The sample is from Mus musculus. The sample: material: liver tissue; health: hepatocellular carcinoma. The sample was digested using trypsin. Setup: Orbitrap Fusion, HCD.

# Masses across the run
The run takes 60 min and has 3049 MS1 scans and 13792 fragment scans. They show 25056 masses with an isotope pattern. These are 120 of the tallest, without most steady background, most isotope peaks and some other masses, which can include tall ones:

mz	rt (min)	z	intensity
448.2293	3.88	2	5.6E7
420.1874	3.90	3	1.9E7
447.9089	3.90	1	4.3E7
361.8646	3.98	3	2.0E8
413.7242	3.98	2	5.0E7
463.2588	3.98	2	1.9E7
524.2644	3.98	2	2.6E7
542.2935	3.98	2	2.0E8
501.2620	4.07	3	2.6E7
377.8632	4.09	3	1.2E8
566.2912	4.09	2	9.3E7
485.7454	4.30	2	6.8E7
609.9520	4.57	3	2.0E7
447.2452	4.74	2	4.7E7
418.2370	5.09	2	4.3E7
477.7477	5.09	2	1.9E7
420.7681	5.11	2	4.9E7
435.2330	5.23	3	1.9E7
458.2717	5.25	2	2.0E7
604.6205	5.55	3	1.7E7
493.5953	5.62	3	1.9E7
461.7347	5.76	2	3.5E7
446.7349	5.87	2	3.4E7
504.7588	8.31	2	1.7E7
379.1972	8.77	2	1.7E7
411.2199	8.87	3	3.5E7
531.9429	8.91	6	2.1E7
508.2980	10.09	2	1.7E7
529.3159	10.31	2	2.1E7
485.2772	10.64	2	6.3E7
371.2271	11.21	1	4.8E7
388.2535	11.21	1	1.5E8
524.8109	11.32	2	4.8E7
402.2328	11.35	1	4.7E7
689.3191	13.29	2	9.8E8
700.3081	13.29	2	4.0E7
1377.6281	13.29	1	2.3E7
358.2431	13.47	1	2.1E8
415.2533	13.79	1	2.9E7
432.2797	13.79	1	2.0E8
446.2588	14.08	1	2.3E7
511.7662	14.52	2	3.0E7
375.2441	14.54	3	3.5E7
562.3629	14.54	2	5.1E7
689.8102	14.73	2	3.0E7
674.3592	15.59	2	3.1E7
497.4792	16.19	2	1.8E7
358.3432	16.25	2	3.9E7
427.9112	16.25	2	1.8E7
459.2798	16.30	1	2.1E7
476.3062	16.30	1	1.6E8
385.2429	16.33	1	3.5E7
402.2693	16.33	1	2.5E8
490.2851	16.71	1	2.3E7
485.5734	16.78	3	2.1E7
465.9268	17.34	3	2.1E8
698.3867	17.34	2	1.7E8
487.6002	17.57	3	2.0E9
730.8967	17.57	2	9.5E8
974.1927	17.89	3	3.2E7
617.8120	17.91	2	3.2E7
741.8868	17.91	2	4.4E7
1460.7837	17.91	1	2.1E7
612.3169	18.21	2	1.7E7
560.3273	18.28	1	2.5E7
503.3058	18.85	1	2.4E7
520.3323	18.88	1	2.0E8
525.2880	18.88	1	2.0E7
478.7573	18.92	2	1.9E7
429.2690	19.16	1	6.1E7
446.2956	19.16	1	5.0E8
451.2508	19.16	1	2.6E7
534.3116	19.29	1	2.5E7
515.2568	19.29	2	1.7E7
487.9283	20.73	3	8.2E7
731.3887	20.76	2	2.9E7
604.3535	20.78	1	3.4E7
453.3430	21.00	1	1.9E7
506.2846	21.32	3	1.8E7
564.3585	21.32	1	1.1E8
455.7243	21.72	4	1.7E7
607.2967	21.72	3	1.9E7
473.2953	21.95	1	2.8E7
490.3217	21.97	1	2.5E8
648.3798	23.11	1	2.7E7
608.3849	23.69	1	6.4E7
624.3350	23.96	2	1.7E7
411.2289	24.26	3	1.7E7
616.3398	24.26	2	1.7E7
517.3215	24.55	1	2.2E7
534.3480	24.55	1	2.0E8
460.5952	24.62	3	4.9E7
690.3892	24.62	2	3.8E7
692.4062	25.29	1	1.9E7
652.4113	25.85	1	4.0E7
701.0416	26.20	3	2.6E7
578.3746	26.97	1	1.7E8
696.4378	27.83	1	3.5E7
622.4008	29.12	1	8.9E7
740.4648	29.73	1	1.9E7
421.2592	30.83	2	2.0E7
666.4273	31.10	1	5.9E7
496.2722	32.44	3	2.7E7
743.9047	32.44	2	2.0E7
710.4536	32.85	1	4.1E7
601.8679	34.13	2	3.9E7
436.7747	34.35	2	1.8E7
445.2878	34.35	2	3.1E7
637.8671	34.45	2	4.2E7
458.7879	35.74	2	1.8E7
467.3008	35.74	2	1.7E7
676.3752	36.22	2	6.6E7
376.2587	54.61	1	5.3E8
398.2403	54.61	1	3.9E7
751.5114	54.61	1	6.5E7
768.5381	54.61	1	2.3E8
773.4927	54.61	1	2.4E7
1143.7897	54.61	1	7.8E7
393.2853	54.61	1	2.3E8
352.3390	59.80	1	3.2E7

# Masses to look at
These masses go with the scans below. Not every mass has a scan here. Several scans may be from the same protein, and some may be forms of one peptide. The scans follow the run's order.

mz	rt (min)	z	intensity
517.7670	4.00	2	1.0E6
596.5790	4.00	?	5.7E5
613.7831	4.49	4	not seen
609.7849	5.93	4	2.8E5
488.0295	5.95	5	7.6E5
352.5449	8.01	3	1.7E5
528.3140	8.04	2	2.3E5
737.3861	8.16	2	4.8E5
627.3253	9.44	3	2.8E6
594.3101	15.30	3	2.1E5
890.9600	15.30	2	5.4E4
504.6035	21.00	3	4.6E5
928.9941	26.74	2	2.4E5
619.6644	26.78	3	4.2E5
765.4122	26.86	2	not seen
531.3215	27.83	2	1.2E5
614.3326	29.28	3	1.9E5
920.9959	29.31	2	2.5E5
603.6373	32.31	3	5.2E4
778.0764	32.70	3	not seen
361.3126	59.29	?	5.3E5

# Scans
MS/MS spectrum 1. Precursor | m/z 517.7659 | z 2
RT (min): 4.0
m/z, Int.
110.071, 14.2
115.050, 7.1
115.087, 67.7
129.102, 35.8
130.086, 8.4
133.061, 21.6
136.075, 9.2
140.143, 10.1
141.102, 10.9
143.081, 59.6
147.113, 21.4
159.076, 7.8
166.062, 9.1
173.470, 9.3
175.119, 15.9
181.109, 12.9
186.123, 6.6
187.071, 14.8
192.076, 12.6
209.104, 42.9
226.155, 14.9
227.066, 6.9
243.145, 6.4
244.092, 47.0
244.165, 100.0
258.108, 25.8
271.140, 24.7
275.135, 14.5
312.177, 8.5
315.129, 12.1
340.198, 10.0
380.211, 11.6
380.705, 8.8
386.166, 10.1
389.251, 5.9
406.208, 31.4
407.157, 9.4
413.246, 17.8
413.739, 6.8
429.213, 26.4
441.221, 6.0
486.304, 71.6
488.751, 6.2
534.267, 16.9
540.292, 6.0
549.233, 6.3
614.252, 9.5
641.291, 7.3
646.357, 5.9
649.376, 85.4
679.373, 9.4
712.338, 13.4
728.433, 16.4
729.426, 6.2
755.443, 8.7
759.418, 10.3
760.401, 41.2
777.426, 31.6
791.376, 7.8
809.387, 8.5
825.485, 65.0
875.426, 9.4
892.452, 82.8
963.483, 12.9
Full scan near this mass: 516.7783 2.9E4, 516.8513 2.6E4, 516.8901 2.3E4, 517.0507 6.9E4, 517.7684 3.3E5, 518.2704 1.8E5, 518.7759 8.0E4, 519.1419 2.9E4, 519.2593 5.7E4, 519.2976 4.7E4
Labelled peaks: 147.11 = y1; 244.17 = y2; 486.30 = y3; 777.43 = y5; 892.45 = y6; 963.48 = y7; 143.08 = b2; 258.11 = b3; 386.17 = b4; 549.23 = b5; 791.38 = b6; 129.10 = y1-18; 130.09 = y1-17; 226.16 = y2-18; 760.40 = y5-17; 380.71 = y5-17^2; 875.43 = y6-17; 115.09 = a2; 159.08 = int AD-28; 187.07 = int AD; 244.09 = int DQ; 315.13 = int ADQ; 340.20 = int K(gg)P; 406.21 = int YK(gg); 407.16 = int DQY; 534.27 = int QYK(gg); 136.08 = imm. Y
Interpretation: AADQYK(gg)PK, probability 99%
Source protein: Fatty acid synthase (Fasn, P19096)

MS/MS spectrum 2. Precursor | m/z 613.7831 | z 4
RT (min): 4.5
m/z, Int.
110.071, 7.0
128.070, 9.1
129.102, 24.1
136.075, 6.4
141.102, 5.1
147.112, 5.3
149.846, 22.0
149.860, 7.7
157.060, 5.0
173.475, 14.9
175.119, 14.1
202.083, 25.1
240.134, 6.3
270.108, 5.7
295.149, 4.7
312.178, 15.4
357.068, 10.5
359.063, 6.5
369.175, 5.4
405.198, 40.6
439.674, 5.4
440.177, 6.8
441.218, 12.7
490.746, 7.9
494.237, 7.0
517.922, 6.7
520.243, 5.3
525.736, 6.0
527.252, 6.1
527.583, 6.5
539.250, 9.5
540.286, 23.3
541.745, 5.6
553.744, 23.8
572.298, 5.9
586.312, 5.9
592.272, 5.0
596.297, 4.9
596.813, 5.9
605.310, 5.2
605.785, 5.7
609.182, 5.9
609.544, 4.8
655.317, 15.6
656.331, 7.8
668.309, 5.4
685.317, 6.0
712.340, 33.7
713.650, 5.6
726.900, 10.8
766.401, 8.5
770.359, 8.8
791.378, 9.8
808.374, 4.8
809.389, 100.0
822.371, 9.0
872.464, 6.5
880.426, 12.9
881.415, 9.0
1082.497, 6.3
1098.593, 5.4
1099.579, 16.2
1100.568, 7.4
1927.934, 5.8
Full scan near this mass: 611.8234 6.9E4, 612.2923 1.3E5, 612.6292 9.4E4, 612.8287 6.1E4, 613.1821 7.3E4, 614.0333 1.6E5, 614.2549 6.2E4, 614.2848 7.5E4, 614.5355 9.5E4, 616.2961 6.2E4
Labelled peaks: 175.12 = y1; 312.18 = y2; 441.22 = y3; 540.29 = y4; 655.32 = y5; 712.34 = y6; 809.39 = y7; 405.20 = y7^2; 880.43 = y8; 202.08 = b2; 572.30 = b5; 541.75 = b9^2; 592.27 = b10^2; 822.37 = b13^2; 295.15 = y2-17; 791.38 = y7-18; 270.11 = int PGD; 369.18 = int PGDV; 110.07 = imm. H
Interpretation: SNLKEDHEETK(gg)M(ox)APGDVEHR, probability 95%
Source protein: Sodium-dependent phosphate transporter 1 (Slc20a1, Q61609)

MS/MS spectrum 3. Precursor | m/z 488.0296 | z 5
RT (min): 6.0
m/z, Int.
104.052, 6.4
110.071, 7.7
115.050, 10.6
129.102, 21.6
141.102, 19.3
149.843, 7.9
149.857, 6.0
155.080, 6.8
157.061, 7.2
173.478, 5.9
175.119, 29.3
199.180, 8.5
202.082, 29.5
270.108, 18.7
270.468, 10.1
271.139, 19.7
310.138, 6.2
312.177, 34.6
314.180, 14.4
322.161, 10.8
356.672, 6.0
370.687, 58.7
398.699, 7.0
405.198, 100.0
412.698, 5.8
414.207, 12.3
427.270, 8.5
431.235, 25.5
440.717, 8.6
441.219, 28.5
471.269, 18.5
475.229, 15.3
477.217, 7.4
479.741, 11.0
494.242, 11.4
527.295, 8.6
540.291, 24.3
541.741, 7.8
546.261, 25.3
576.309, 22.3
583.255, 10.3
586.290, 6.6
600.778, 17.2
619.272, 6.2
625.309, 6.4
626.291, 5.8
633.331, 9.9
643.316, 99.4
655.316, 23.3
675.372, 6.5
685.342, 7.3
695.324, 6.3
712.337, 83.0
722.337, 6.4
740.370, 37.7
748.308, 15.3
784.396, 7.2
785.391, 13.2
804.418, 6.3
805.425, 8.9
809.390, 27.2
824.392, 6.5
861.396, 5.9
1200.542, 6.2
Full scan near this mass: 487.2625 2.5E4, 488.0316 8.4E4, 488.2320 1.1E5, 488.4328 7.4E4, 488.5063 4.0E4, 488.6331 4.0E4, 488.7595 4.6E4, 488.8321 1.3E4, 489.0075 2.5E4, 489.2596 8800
Compared with scan 2, this peptide measures about 15.99 Da lighter. The peaks in common include scan 2's y1, y2, y3, y4, y5, y6, y7 and y7^2.
Labelled peaks: 175.12 = y1; 312.18 = y2; 441.22 = y3; 540.29 = y4; 655.32 = y5; 712.34 = y6; 356.67 = y6^2; 809.39 = y7; 405.20 = y7^2; 270.47 = y7^3; 440.72 = y8^2; 202.08 = b2; 824.39 = b7; 412.70 = b7^2; 477.22 = b8^2; 541.74 = b9^2; 583.26 = b10-18^2; 155.08 = int PG; 270.11 = int PGD; 475.23 = int TK(gg)M; 104.05 = imm. M; 110.07 = imm. H
Interpretation: SNLKEDHEETK(gg)MAPGDVEHR, probability 98%
Source protein: Sodium-dependent phosphate transporter 1 (Slc20a1, Q61609)

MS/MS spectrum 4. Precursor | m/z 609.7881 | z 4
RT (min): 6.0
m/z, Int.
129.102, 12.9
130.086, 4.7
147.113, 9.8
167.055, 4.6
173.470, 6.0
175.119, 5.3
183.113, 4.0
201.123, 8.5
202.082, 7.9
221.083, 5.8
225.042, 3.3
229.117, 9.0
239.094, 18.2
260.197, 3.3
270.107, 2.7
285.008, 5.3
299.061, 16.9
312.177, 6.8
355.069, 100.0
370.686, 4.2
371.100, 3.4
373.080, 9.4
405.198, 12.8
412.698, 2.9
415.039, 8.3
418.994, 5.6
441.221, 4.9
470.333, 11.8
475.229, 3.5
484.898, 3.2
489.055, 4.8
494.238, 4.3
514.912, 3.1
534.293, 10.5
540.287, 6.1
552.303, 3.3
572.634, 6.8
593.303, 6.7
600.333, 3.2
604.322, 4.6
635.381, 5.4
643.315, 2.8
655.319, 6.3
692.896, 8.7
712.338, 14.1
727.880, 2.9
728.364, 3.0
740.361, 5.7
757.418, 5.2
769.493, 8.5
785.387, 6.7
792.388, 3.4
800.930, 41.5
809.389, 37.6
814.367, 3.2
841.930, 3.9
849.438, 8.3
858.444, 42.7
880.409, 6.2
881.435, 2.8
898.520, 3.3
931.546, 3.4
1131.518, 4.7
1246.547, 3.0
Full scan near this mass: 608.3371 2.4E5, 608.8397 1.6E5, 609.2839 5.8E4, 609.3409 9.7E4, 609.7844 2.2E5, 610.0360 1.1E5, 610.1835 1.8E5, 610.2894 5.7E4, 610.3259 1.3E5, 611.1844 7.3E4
Same neutral mass as scan 3, in a different charge state and at about the same time. The peaks in common include that scan's y1, y2, y3, y4, y5, y6, y7 and y7^2.
Labelled peaks: 175.12 = y1; 312.18 = y2; 441.22 = y3; 540.29 = y4; 655.32 = y5; 712.34 = y6; 809.39 = y7; 405.20 = y7^2; 202.08 = b2; 412.70 = b7^2; 814.37 = b13^2; 1131.52 = b19^2
Interpretation: SNLKEDHEETK(gg)MAPGDVEHR, probability 75%; else SNLK(gg)EDHEETKMAPGDVEHR, probability 15%
Localization is not certain.
Source protein: Sodium-dependent phosphate transporter 1 (Slc20a1, Q61609)

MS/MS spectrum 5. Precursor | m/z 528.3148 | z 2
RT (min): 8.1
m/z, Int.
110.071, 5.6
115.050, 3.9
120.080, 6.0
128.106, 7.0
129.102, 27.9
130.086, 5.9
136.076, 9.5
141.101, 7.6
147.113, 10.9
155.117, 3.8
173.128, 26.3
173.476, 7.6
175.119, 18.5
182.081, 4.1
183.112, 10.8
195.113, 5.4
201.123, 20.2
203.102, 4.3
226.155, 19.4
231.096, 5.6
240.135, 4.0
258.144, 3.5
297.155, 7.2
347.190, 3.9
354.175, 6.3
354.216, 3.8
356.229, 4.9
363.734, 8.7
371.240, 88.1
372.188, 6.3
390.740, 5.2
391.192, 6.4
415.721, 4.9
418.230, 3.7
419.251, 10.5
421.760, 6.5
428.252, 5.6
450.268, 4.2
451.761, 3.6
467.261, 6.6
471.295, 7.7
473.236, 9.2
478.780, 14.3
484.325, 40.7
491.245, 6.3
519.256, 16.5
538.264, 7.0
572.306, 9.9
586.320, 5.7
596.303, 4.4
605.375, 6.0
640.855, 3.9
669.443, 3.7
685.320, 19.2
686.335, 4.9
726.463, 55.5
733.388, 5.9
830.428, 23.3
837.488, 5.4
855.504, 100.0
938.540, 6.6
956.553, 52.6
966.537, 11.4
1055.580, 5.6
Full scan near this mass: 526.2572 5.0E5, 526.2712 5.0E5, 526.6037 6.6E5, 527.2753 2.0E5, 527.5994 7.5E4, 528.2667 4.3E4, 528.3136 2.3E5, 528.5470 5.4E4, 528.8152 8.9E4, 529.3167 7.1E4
Labelled peaks: 175.12 = y1; 371.24 = y3; 484.33 = y4; 726.46 = y5; 363.73 = y5^2; 855.50 = y6; 428.25 = y6^2; 956.55 = y7; 478.78 = y7^2; 201.12 = b2; 572.31 = b4; 354.22 = y3-17; 837.49 = y6-18; 419.25 = y6-18^2; 938.54 = y7-18; 183.11 = b2-18; 173.13 = a2; 203.10 = int TE-28; 231.10 = int TE; 354.18 = int EK(gg)-18; 356.23 = int K(gg)I; 372.19 = int EK(gg); 473.24 = int TEK(gg); 586.32 = int TEK(gg)I
Interpretation: VTEK(gg)IPVR, probability 99%
Source protein: Heterogeneous nuclear ribonucleoprotein U (Hnrnpu, Q8VEK3)

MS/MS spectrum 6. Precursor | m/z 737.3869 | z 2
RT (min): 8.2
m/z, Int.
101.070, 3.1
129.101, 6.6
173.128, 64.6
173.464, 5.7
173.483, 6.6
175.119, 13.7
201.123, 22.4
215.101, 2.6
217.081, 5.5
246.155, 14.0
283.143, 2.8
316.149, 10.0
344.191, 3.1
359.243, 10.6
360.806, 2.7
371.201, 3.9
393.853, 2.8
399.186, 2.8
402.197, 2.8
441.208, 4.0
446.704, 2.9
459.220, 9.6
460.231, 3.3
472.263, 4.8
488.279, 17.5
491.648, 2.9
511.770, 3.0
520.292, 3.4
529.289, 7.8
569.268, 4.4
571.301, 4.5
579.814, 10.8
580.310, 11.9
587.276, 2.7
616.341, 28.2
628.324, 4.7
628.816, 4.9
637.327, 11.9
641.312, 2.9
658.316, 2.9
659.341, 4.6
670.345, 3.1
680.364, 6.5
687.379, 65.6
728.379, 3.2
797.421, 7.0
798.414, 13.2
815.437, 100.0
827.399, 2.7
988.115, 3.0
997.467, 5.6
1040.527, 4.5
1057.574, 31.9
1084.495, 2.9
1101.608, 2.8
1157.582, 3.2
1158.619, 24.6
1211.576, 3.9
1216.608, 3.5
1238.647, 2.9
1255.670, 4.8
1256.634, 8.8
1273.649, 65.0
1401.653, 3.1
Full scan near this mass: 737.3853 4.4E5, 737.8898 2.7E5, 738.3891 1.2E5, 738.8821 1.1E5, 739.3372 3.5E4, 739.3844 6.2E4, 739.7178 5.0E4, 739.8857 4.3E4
Labelled peaks: 175.12 = y1; 246.16 = y2; 359.24 = y3; 488.28 = y4; 616.34 = y5; 687.38 = y6; 344.19 = y6^2; 815.44 = y7; 1057.57 = y8; 529.29 = y8^2; 1158.62 = y9; 579.81 = y9^2; 1273.65 = y10; 637.33 = y10^2; 201.12 = b2; 316.15 = b3; 659.34 = b5; 670.35 = y6-17; 797.42 = y7-18; 798.41 = y7-17; 520.29 = y8-18^2; 571.30 = y9-17^2; 1256.63 = y10-17; 628.32 = y10-18^2; 628.82 = y10-17^2; 399.19 = b4-18; 1211.58 = b10-17; 173.13 = a2; 728.38 = precursor-18^2; 215.10 = int VD; 217.08 = int DT; 371.20 = int K(gg)Q; 441.21 = int DTK(gg)-18; 459.22 = int DTK(gg); 587.28 = int DTK(gg)Q; 101.07 = imm. Q
Interpretation: TVDTK(gg)QAQELAR, probability 99%
Source protein: GTPase KRas (Kras, P32883)

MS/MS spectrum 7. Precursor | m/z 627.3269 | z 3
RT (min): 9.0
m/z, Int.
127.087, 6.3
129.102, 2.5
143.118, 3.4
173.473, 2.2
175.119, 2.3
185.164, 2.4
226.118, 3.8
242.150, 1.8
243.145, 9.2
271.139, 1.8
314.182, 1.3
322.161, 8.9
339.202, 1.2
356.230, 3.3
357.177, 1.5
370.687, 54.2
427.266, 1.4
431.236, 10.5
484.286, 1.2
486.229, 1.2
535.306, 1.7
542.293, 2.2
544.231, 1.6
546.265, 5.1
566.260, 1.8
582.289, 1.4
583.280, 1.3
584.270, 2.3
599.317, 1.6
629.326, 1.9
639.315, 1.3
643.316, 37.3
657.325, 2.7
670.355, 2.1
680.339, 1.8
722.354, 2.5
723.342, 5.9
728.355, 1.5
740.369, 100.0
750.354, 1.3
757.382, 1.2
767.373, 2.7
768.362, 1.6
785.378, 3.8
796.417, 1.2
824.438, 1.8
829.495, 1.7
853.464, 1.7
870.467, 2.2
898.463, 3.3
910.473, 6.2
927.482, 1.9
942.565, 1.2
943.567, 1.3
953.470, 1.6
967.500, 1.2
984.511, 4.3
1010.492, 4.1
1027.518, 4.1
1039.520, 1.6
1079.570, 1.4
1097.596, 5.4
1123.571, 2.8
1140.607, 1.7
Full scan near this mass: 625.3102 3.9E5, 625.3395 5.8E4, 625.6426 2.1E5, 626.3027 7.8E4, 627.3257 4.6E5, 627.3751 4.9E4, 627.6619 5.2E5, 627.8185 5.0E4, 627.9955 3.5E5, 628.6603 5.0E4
Labelled peaks: -
Interpretation: none found

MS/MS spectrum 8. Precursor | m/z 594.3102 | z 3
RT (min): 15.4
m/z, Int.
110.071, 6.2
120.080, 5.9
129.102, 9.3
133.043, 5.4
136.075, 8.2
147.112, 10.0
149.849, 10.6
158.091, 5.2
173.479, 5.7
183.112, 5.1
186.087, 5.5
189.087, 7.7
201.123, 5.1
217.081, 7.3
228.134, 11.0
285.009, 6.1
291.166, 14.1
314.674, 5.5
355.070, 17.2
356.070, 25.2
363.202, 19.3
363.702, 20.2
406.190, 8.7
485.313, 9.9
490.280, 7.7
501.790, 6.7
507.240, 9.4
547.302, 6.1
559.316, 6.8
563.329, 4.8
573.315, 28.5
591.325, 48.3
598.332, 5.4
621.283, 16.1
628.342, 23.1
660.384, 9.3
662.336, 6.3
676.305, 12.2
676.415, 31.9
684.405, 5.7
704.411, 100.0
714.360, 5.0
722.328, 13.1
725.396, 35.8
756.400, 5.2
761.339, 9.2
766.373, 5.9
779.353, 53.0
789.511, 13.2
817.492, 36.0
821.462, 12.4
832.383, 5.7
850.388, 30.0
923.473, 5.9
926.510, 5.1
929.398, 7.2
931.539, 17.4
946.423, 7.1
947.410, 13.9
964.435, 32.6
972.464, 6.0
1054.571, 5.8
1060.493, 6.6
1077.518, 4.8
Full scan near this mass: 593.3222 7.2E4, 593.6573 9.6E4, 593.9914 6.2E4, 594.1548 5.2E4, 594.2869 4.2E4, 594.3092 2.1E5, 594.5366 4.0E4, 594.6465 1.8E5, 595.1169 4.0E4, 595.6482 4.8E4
Labelled peaks: 147.11 = y1; 291.17 = y3; 406.19 = y4; 507.24 = y5; 621.28 = y6; 722.33 = y7; 779.35 = y8; 850.39 = y9; 964.44 = y10; 1077.52 = y11; 490.28 = b4; 591.33 = b5; 704.41 = b6; 817.49 = b7; 931.54 = b8; 501.79 = b9^2; 129.10 = y1-18; 761.34 = y8-18; 832.38 = y9-18; 946.42 = y10-18; 947.41 = y10-17; 1060.49 = y11-17; 120.08 = b2-17^2; 573.32 = b5-18; 563.33 = a5; 676.42 = a6; 158.09 = int NA-28; 186.09 = int NA; 189.09 = int TD-28; 217.08 = int TD; 228.13 = int LN; 136.08 = imm. Y
Interpretation: RVYATILNAGTNTDGSK, probability 99%
Source protein: Fatty acid synthase (Fasn, P19096)

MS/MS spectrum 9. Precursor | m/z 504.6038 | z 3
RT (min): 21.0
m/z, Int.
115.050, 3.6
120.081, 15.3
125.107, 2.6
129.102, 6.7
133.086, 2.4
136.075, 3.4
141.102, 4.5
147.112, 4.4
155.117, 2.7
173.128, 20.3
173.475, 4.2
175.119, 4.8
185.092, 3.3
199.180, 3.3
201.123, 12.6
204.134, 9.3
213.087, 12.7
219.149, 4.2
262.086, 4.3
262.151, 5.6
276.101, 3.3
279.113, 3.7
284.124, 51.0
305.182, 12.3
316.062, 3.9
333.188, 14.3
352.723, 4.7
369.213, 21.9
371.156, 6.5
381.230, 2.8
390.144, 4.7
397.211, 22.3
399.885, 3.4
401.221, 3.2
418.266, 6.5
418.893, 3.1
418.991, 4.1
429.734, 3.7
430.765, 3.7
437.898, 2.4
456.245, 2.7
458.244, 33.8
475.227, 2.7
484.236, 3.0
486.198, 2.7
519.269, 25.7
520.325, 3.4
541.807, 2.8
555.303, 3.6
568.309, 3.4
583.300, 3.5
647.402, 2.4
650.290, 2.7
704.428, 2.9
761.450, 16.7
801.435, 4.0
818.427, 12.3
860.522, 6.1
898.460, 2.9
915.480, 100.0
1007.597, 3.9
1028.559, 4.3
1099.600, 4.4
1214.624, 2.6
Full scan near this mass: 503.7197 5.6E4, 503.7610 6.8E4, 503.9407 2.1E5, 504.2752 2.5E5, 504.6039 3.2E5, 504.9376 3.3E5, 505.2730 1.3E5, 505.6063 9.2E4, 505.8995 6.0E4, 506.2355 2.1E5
Labelled peaks: 175.12 = y1; 262.15 = y2; 333.19 = y3; 519.27 = y4; 818.43 = y6; 915.48 = y7; 458.24 = y7^2; 1028.56 = y8; 1099.60 = y9; 1214.62 = y10; 437.90 = y11^3; 201.12 = b2; 484.24 = b5; 898.46 = y7-17; 173.13 = a2; 456.25 = a5; 185.09 = int SP; 213.09 = int PD; 284.12 = int PDA; 371.16 = int SPDA; 397.21 = int PDAI; 583.30 = int PGK(gg)W
Interpretation: LSPDAIPGK(gg)WASR, probability 99%
Source protein: Fatty acid synthase (Fasn, P19096)

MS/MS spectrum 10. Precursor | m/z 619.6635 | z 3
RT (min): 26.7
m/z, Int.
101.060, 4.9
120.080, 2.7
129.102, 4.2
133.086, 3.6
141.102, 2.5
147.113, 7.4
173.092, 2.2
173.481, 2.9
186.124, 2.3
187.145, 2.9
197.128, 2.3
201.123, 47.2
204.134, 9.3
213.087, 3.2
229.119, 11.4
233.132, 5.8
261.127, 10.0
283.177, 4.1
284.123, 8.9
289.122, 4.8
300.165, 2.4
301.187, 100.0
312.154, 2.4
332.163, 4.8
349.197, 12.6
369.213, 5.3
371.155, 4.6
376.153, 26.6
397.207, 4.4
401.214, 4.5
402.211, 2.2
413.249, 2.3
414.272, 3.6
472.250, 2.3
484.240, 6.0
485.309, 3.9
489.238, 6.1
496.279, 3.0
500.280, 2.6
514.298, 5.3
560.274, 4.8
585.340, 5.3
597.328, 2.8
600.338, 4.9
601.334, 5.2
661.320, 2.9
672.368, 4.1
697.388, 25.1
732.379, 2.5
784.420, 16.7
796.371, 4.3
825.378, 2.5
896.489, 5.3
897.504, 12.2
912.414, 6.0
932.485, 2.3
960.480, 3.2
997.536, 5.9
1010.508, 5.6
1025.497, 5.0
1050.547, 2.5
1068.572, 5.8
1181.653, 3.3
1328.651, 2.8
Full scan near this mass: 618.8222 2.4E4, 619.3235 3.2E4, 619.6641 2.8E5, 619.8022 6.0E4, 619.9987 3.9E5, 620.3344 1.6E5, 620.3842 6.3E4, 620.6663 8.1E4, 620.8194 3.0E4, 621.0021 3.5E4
Labelled peaks: 147.11 = y1; 204.13 = y2; 301.19 = y3; 414.27 = y4; 485.31 = y5; 600.34 = y6; 697.39 = y7; 349.20 = y7^2; 784.42 = y8; 897.50 = y9; 229.12 = b2; 376.15 = b3; 489.24 = b4; 560.27 = b5; 661.32 = b6; 960.48 = b8; 129.10 = y1-18; 186.12 = y2-18; 283.18 = y3-18; 312.15 = b3-64; 496.28 = b5-64; 597.33 = b6-64; 896.49 = b8-64; 201.12 = a2; 932.49 = a8; 173.09 = int AT; 213.09 = int PD; 233.13 = int IM(ox)-28; 261.13 = int IM(ox); 284.12 = int PDA; 300.17 = int GK(gg); 332.16 = int M(ox)LA; 371.16 = int SPDA; 397.21 = int PDAI; 401.21 = int TGK(gg); 413.25 = int GK(gg)L; 472.25 = int ATGK(gg); 500.28 = int GK(gg)LS; 514.30 = int TGK(gg)L
Interpretation: DIM(ox)LATGK(gg)LSPDAIPGK, probability 99%
Source protein: Fatty acid synthase (Fasn, P19096)

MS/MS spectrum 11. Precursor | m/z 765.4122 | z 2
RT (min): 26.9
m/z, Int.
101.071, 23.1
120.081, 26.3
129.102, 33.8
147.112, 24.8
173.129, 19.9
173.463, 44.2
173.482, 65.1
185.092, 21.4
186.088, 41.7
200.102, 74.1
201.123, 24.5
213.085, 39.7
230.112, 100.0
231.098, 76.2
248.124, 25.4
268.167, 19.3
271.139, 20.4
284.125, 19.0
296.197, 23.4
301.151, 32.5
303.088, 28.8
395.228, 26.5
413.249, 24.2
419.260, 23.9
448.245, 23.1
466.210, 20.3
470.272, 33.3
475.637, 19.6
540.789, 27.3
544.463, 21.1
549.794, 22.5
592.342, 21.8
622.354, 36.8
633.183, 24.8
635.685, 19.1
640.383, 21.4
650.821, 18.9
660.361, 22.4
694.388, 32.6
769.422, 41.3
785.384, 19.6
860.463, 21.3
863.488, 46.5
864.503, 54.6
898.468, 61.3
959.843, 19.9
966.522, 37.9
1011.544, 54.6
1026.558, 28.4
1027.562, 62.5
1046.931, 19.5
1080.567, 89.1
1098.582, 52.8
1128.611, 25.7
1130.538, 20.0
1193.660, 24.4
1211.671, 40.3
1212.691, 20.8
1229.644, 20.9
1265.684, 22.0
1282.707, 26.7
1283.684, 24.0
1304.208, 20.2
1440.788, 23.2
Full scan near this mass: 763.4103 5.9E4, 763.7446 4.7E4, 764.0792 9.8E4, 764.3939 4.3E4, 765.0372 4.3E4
Labelled peaks: 248.12 = y2; 413.25 = b3; 470.27 = b4; 640.38 = b6; 769.42 = b7; 898.47 = b8; 1011.54 = b9; 1098.58 = b10; 549.79 = b10^2; 1211.67 = b11; 1282.71 = b12; 230.11 = y2-18; 231.10 = y2-17; 301.15 = y3-18; 1080.57 = b10-18; 540.79 = b10-18^2; 1193.66 = b11-18; 1265.68 = b12-17; 101.07 = imm. Q
Interpretation: LGK(gg)GGLEELSLAQT, probability 99%
Source protein: H(+)/Cl(-) exchange transporter 7 (Clcn7, O70496)

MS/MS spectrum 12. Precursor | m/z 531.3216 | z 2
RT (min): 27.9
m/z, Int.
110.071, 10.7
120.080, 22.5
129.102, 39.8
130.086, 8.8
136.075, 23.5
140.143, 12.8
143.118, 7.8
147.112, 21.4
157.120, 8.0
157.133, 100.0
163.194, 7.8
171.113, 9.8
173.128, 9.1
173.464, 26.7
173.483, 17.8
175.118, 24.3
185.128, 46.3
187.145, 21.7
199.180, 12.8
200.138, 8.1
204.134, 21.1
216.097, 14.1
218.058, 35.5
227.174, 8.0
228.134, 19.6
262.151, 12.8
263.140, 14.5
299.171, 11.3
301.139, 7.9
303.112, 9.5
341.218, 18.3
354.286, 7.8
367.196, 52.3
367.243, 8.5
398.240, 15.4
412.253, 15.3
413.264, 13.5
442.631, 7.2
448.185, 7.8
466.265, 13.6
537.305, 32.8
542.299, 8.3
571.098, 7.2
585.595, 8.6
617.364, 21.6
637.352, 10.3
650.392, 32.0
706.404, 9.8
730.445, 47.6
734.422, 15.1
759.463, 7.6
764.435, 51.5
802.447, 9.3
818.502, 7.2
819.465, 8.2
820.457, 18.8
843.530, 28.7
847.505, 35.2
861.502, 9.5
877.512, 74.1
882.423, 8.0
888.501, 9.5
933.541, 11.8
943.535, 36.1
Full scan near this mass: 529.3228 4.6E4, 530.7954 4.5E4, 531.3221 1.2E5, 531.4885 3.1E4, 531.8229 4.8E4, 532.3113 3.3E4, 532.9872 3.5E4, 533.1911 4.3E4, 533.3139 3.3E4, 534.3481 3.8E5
Labelled peaks: 147.11 = y1; 204.13 = y2; 367.20 = y3; 466.27 = y4; 537.31 = y5; 650.39 = y6; 764.44 = y7; 877.51 = y8; 185.13 = b2; 412.25 = b4; 129.10 = y1-18; 130.09 = y1-17; 157.13 = a2; 299.17 = int NLA; 341.22 = int IIN; 398.24 = int NLAV; 136.08 = imm. Y
Interpretation: AIINLAVYGK, probability 99%
Source protein: Carboxypeptidase Q (Cpq, Q9WVJ3)

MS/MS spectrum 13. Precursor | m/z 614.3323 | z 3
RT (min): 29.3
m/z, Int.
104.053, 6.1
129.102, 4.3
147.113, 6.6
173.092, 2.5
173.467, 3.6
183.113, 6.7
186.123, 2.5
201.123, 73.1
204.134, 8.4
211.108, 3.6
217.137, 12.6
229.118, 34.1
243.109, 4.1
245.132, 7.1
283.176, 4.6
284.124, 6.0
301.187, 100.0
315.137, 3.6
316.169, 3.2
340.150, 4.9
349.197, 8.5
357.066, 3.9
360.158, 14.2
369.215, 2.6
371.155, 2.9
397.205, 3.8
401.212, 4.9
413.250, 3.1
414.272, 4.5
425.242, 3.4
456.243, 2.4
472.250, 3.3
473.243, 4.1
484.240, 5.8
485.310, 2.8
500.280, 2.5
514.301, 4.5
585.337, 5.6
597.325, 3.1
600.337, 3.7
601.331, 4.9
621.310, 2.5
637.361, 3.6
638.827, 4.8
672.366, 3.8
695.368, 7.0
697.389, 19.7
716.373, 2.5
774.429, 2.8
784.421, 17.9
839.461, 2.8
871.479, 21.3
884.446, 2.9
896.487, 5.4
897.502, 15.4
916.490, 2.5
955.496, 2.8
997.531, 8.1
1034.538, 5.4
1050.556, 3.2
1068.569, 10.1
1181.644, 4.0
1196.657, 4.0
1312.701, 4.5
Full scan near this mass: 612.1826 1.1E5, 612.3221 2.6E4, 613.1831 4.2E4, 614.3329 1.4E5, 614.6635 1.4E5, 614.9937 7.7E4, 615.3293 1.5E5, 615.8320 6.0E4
Against scan 10, the neutral mass is about 15.99 Da lighter. Shared peaks include that scan's y3, y4, y5, y6, y7, y7^2, y8 and y9. Moved by the same mass: scan 10's b3 to 360.16, b4 to 473.24.
Labelled peaks: 147.11 = y1; 204.13 = y2; 301.19 = y3; 414.27 = y4; 485.31 = y5; 600.34 = y6; 697.39 = y7; 349.20 = y7^2; 784.42 = y8; 897.50 = y9; 1196.66 = y11; 229.12 = b2; 360.16 = b3; 473.24 = b4; 129.10 = y1-18; 186.12 = y2-18; 283.18 = y3-18; 211.11 = b2-18; 201.12 = a2; 173.09 = int AT; 217.14 = int IM-28; 245.13 = int IM; 284.12 = int PDA; 316.17 = int MLA; 371.16 = int SPDA; 397.21 = int PDAI; 401.21 = int TGK(gg); 413.25 = int GK(gg)L; 472.25 = int ATGK(gg); 500.28 = int GK(gg)LS; 514.30 = int TGK(gg)L; 104.05 = imm. M
Interpretation: DIMLATGK(gg)LSPDAIPGK, probability 99%
Source protein: Fatty acid synthase (Fasn, P19096)

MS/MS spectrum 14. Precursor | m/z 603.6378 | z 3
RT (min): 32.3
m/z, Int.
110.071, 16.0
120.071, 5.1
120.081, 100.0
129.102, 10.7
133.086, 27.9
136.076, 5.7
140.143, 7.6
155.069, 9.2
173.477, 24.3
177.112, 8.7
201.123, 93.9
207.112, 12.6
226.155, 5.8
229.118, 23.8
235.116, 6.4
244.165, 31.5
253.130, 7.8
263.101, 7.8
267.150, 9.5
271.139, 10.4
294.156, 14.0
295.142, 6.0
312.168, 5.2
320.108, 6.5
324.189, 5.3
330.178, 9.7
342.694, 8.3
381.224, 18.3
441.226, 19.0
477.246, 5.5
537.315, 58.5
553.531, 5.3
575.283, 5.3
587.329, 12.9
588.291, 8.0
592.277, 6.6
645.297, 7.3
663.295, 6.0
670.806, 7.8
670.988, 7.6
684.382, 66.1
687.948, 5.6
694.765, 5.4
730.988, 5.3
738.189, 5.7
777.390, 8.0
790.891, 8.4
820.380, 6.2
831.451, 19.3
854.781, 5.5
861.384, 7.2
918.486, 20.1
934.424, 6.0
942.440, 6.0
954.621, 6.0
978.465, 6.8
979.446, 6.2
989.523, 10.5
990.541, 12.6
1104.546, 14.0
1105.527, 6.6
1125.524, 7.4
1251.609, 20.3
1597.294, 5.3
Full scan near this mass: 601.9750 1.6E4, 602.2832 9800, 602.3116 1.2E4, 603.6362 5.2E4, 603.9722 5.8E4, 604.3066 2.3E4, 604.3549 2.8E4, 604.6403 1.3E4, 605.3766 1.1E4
Labelled peaks: 244.17 = y2; 381.22 = y3; 537.32 = y5; 684.38 = y6; 342.69 = y6^2; 831.45 = y7; 918.49 = y8; 989.52 = y9; 1104.55 = y10; 1251.61 = y11; 790.89 = y13^2; 229.12 = b2; 820.38 = b6; 978.47 = b8; 1125.52 = b9; 129.10 = y1-18; 226.16 = y2-18; 271.14 = b4-17^2; 201.12 = a2; 263.10 = int FD; 267.15 = int FF-28; 294.16 = int GVH; 295.14 = int FF; 312.17 = int SK(gg)-18; 330.18 = int SK(gg); 441.23 = int FGVH; 477.25 = int SK(gg)F; 110.07 = imm. H; 120.08 = imm. F
Interpretation: DLSK(gg)FDASFFGVHPK, probability 99%
Source protein: Fatty acid synthase (Fasn, P19096)

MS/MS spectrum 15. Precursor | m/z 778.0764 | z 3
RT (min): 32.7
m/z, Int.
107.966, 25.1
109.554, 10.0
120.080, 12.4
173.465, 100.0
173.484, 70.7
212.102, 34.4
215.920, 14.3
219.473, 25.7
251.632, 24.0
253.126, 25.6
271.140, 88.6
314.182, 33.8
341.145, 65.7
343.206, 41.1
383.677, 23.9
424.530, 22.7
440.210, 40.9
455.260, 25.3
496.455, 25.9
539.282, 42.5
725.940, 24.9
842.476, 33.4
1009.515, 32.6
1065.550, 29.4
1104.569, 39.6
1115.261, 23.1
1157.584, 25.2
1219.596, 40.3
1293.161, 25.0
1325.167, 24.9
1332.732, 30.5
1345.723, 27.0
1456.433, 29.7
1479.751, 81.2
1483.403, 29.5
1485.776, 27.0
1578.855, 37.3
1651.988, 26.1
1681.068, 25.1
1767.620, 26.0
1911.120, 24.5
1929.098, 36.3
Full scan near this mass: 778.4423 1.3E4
Labelled peaks: 343.21 = y3; 842.48 = y8; 1104.57 = y10; 1219.60 = y11; 1479.75 = y13; 1009.52 = y18^2; 314.18 = b2; 341.15 = int PNE; 440.21 = int PNEV; 539.28 = int PNEVV; 120.08 = imm. F
Interpretation: AK(gg)PNEVVFLDDFGSNLKPAR via the M+1 peak, probability 90%
Source protein: Bifunctional epoxide hydrolase 2 (Ephx2, P34914)

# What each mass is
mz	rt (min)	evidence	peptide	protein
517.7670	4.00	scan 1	AADQYK(gg)PK	Fasn
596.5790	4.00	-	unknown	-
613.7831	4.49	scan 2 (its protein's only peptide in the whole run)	SNLKEDHEETK(gg)M(ox)APGDVEHR	Slc20a1 (rests on one peptide)
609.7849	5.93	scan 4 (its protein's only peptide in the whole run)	SNLKEDHEETK(gg)MAPGDVEHR (site uncertain)	Slc20a1 (rests on one peptide)
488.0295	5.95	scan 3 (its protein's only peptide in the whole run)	SNLKEDHEETK(gg)MAPGDVEHR	Slc20a1 (rests on one peptide)
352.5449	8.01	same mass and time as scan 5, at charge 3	VTEK(gg)IPVR	Hnrnpu
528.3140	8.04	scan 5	VTEK(gg)IPVR	Hnrnpu
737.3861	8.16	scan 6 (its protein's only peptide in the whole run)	TVDTK(gg)QAQELAR	Kras (rests on one peptide)
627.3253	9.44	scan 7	unknown	-
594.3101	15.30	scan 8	RVYATILNAGTNTDGSK	Fasn
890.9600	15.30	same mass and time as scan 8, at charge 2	RVYATILNAGTNTDGSK	Fasn
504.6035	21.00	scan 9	LSPDAIPGK(gg)WASR	Fasn
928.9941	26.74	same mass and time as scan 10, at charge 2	DIM(ox)LATGK(gg)LSPDAIPGK	Fasn
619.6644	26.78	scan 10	DIM(ox)LATGK(gg)LSPDAIPGK	Fasn
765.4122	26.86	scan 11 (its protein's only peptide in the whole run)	LGK(gg)GGLEELSLAQT	Clcn7 (rests on one peptide)
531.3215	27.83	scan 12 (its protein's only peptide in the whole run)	AIINLAVYGK	Cpq (rests on one peptide)
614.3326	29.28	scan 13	DIMLATGK(gg)LSPDAIPGK	Fasn
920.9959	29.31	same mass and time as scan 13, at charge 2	DIMLATGK(gg)LSPDAIPGK	Fasn
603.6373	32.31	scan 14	DLSK(gg)FDASFFGVHPK	Fasn
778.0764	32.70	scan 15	AK(gg)PNEVVFLDDFGSNLKPAR via the M+1 peak	Ephx2
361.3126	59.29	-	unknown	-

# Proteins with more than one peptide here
- Scans 1, 8, 9, 10, 13 and 14: 5 peptides of Fatty acid synthase (Fasn, P19096). These scans cover residues 56-70, 241-257, 1568-1588 and 2422-2429 of its 2504 residues.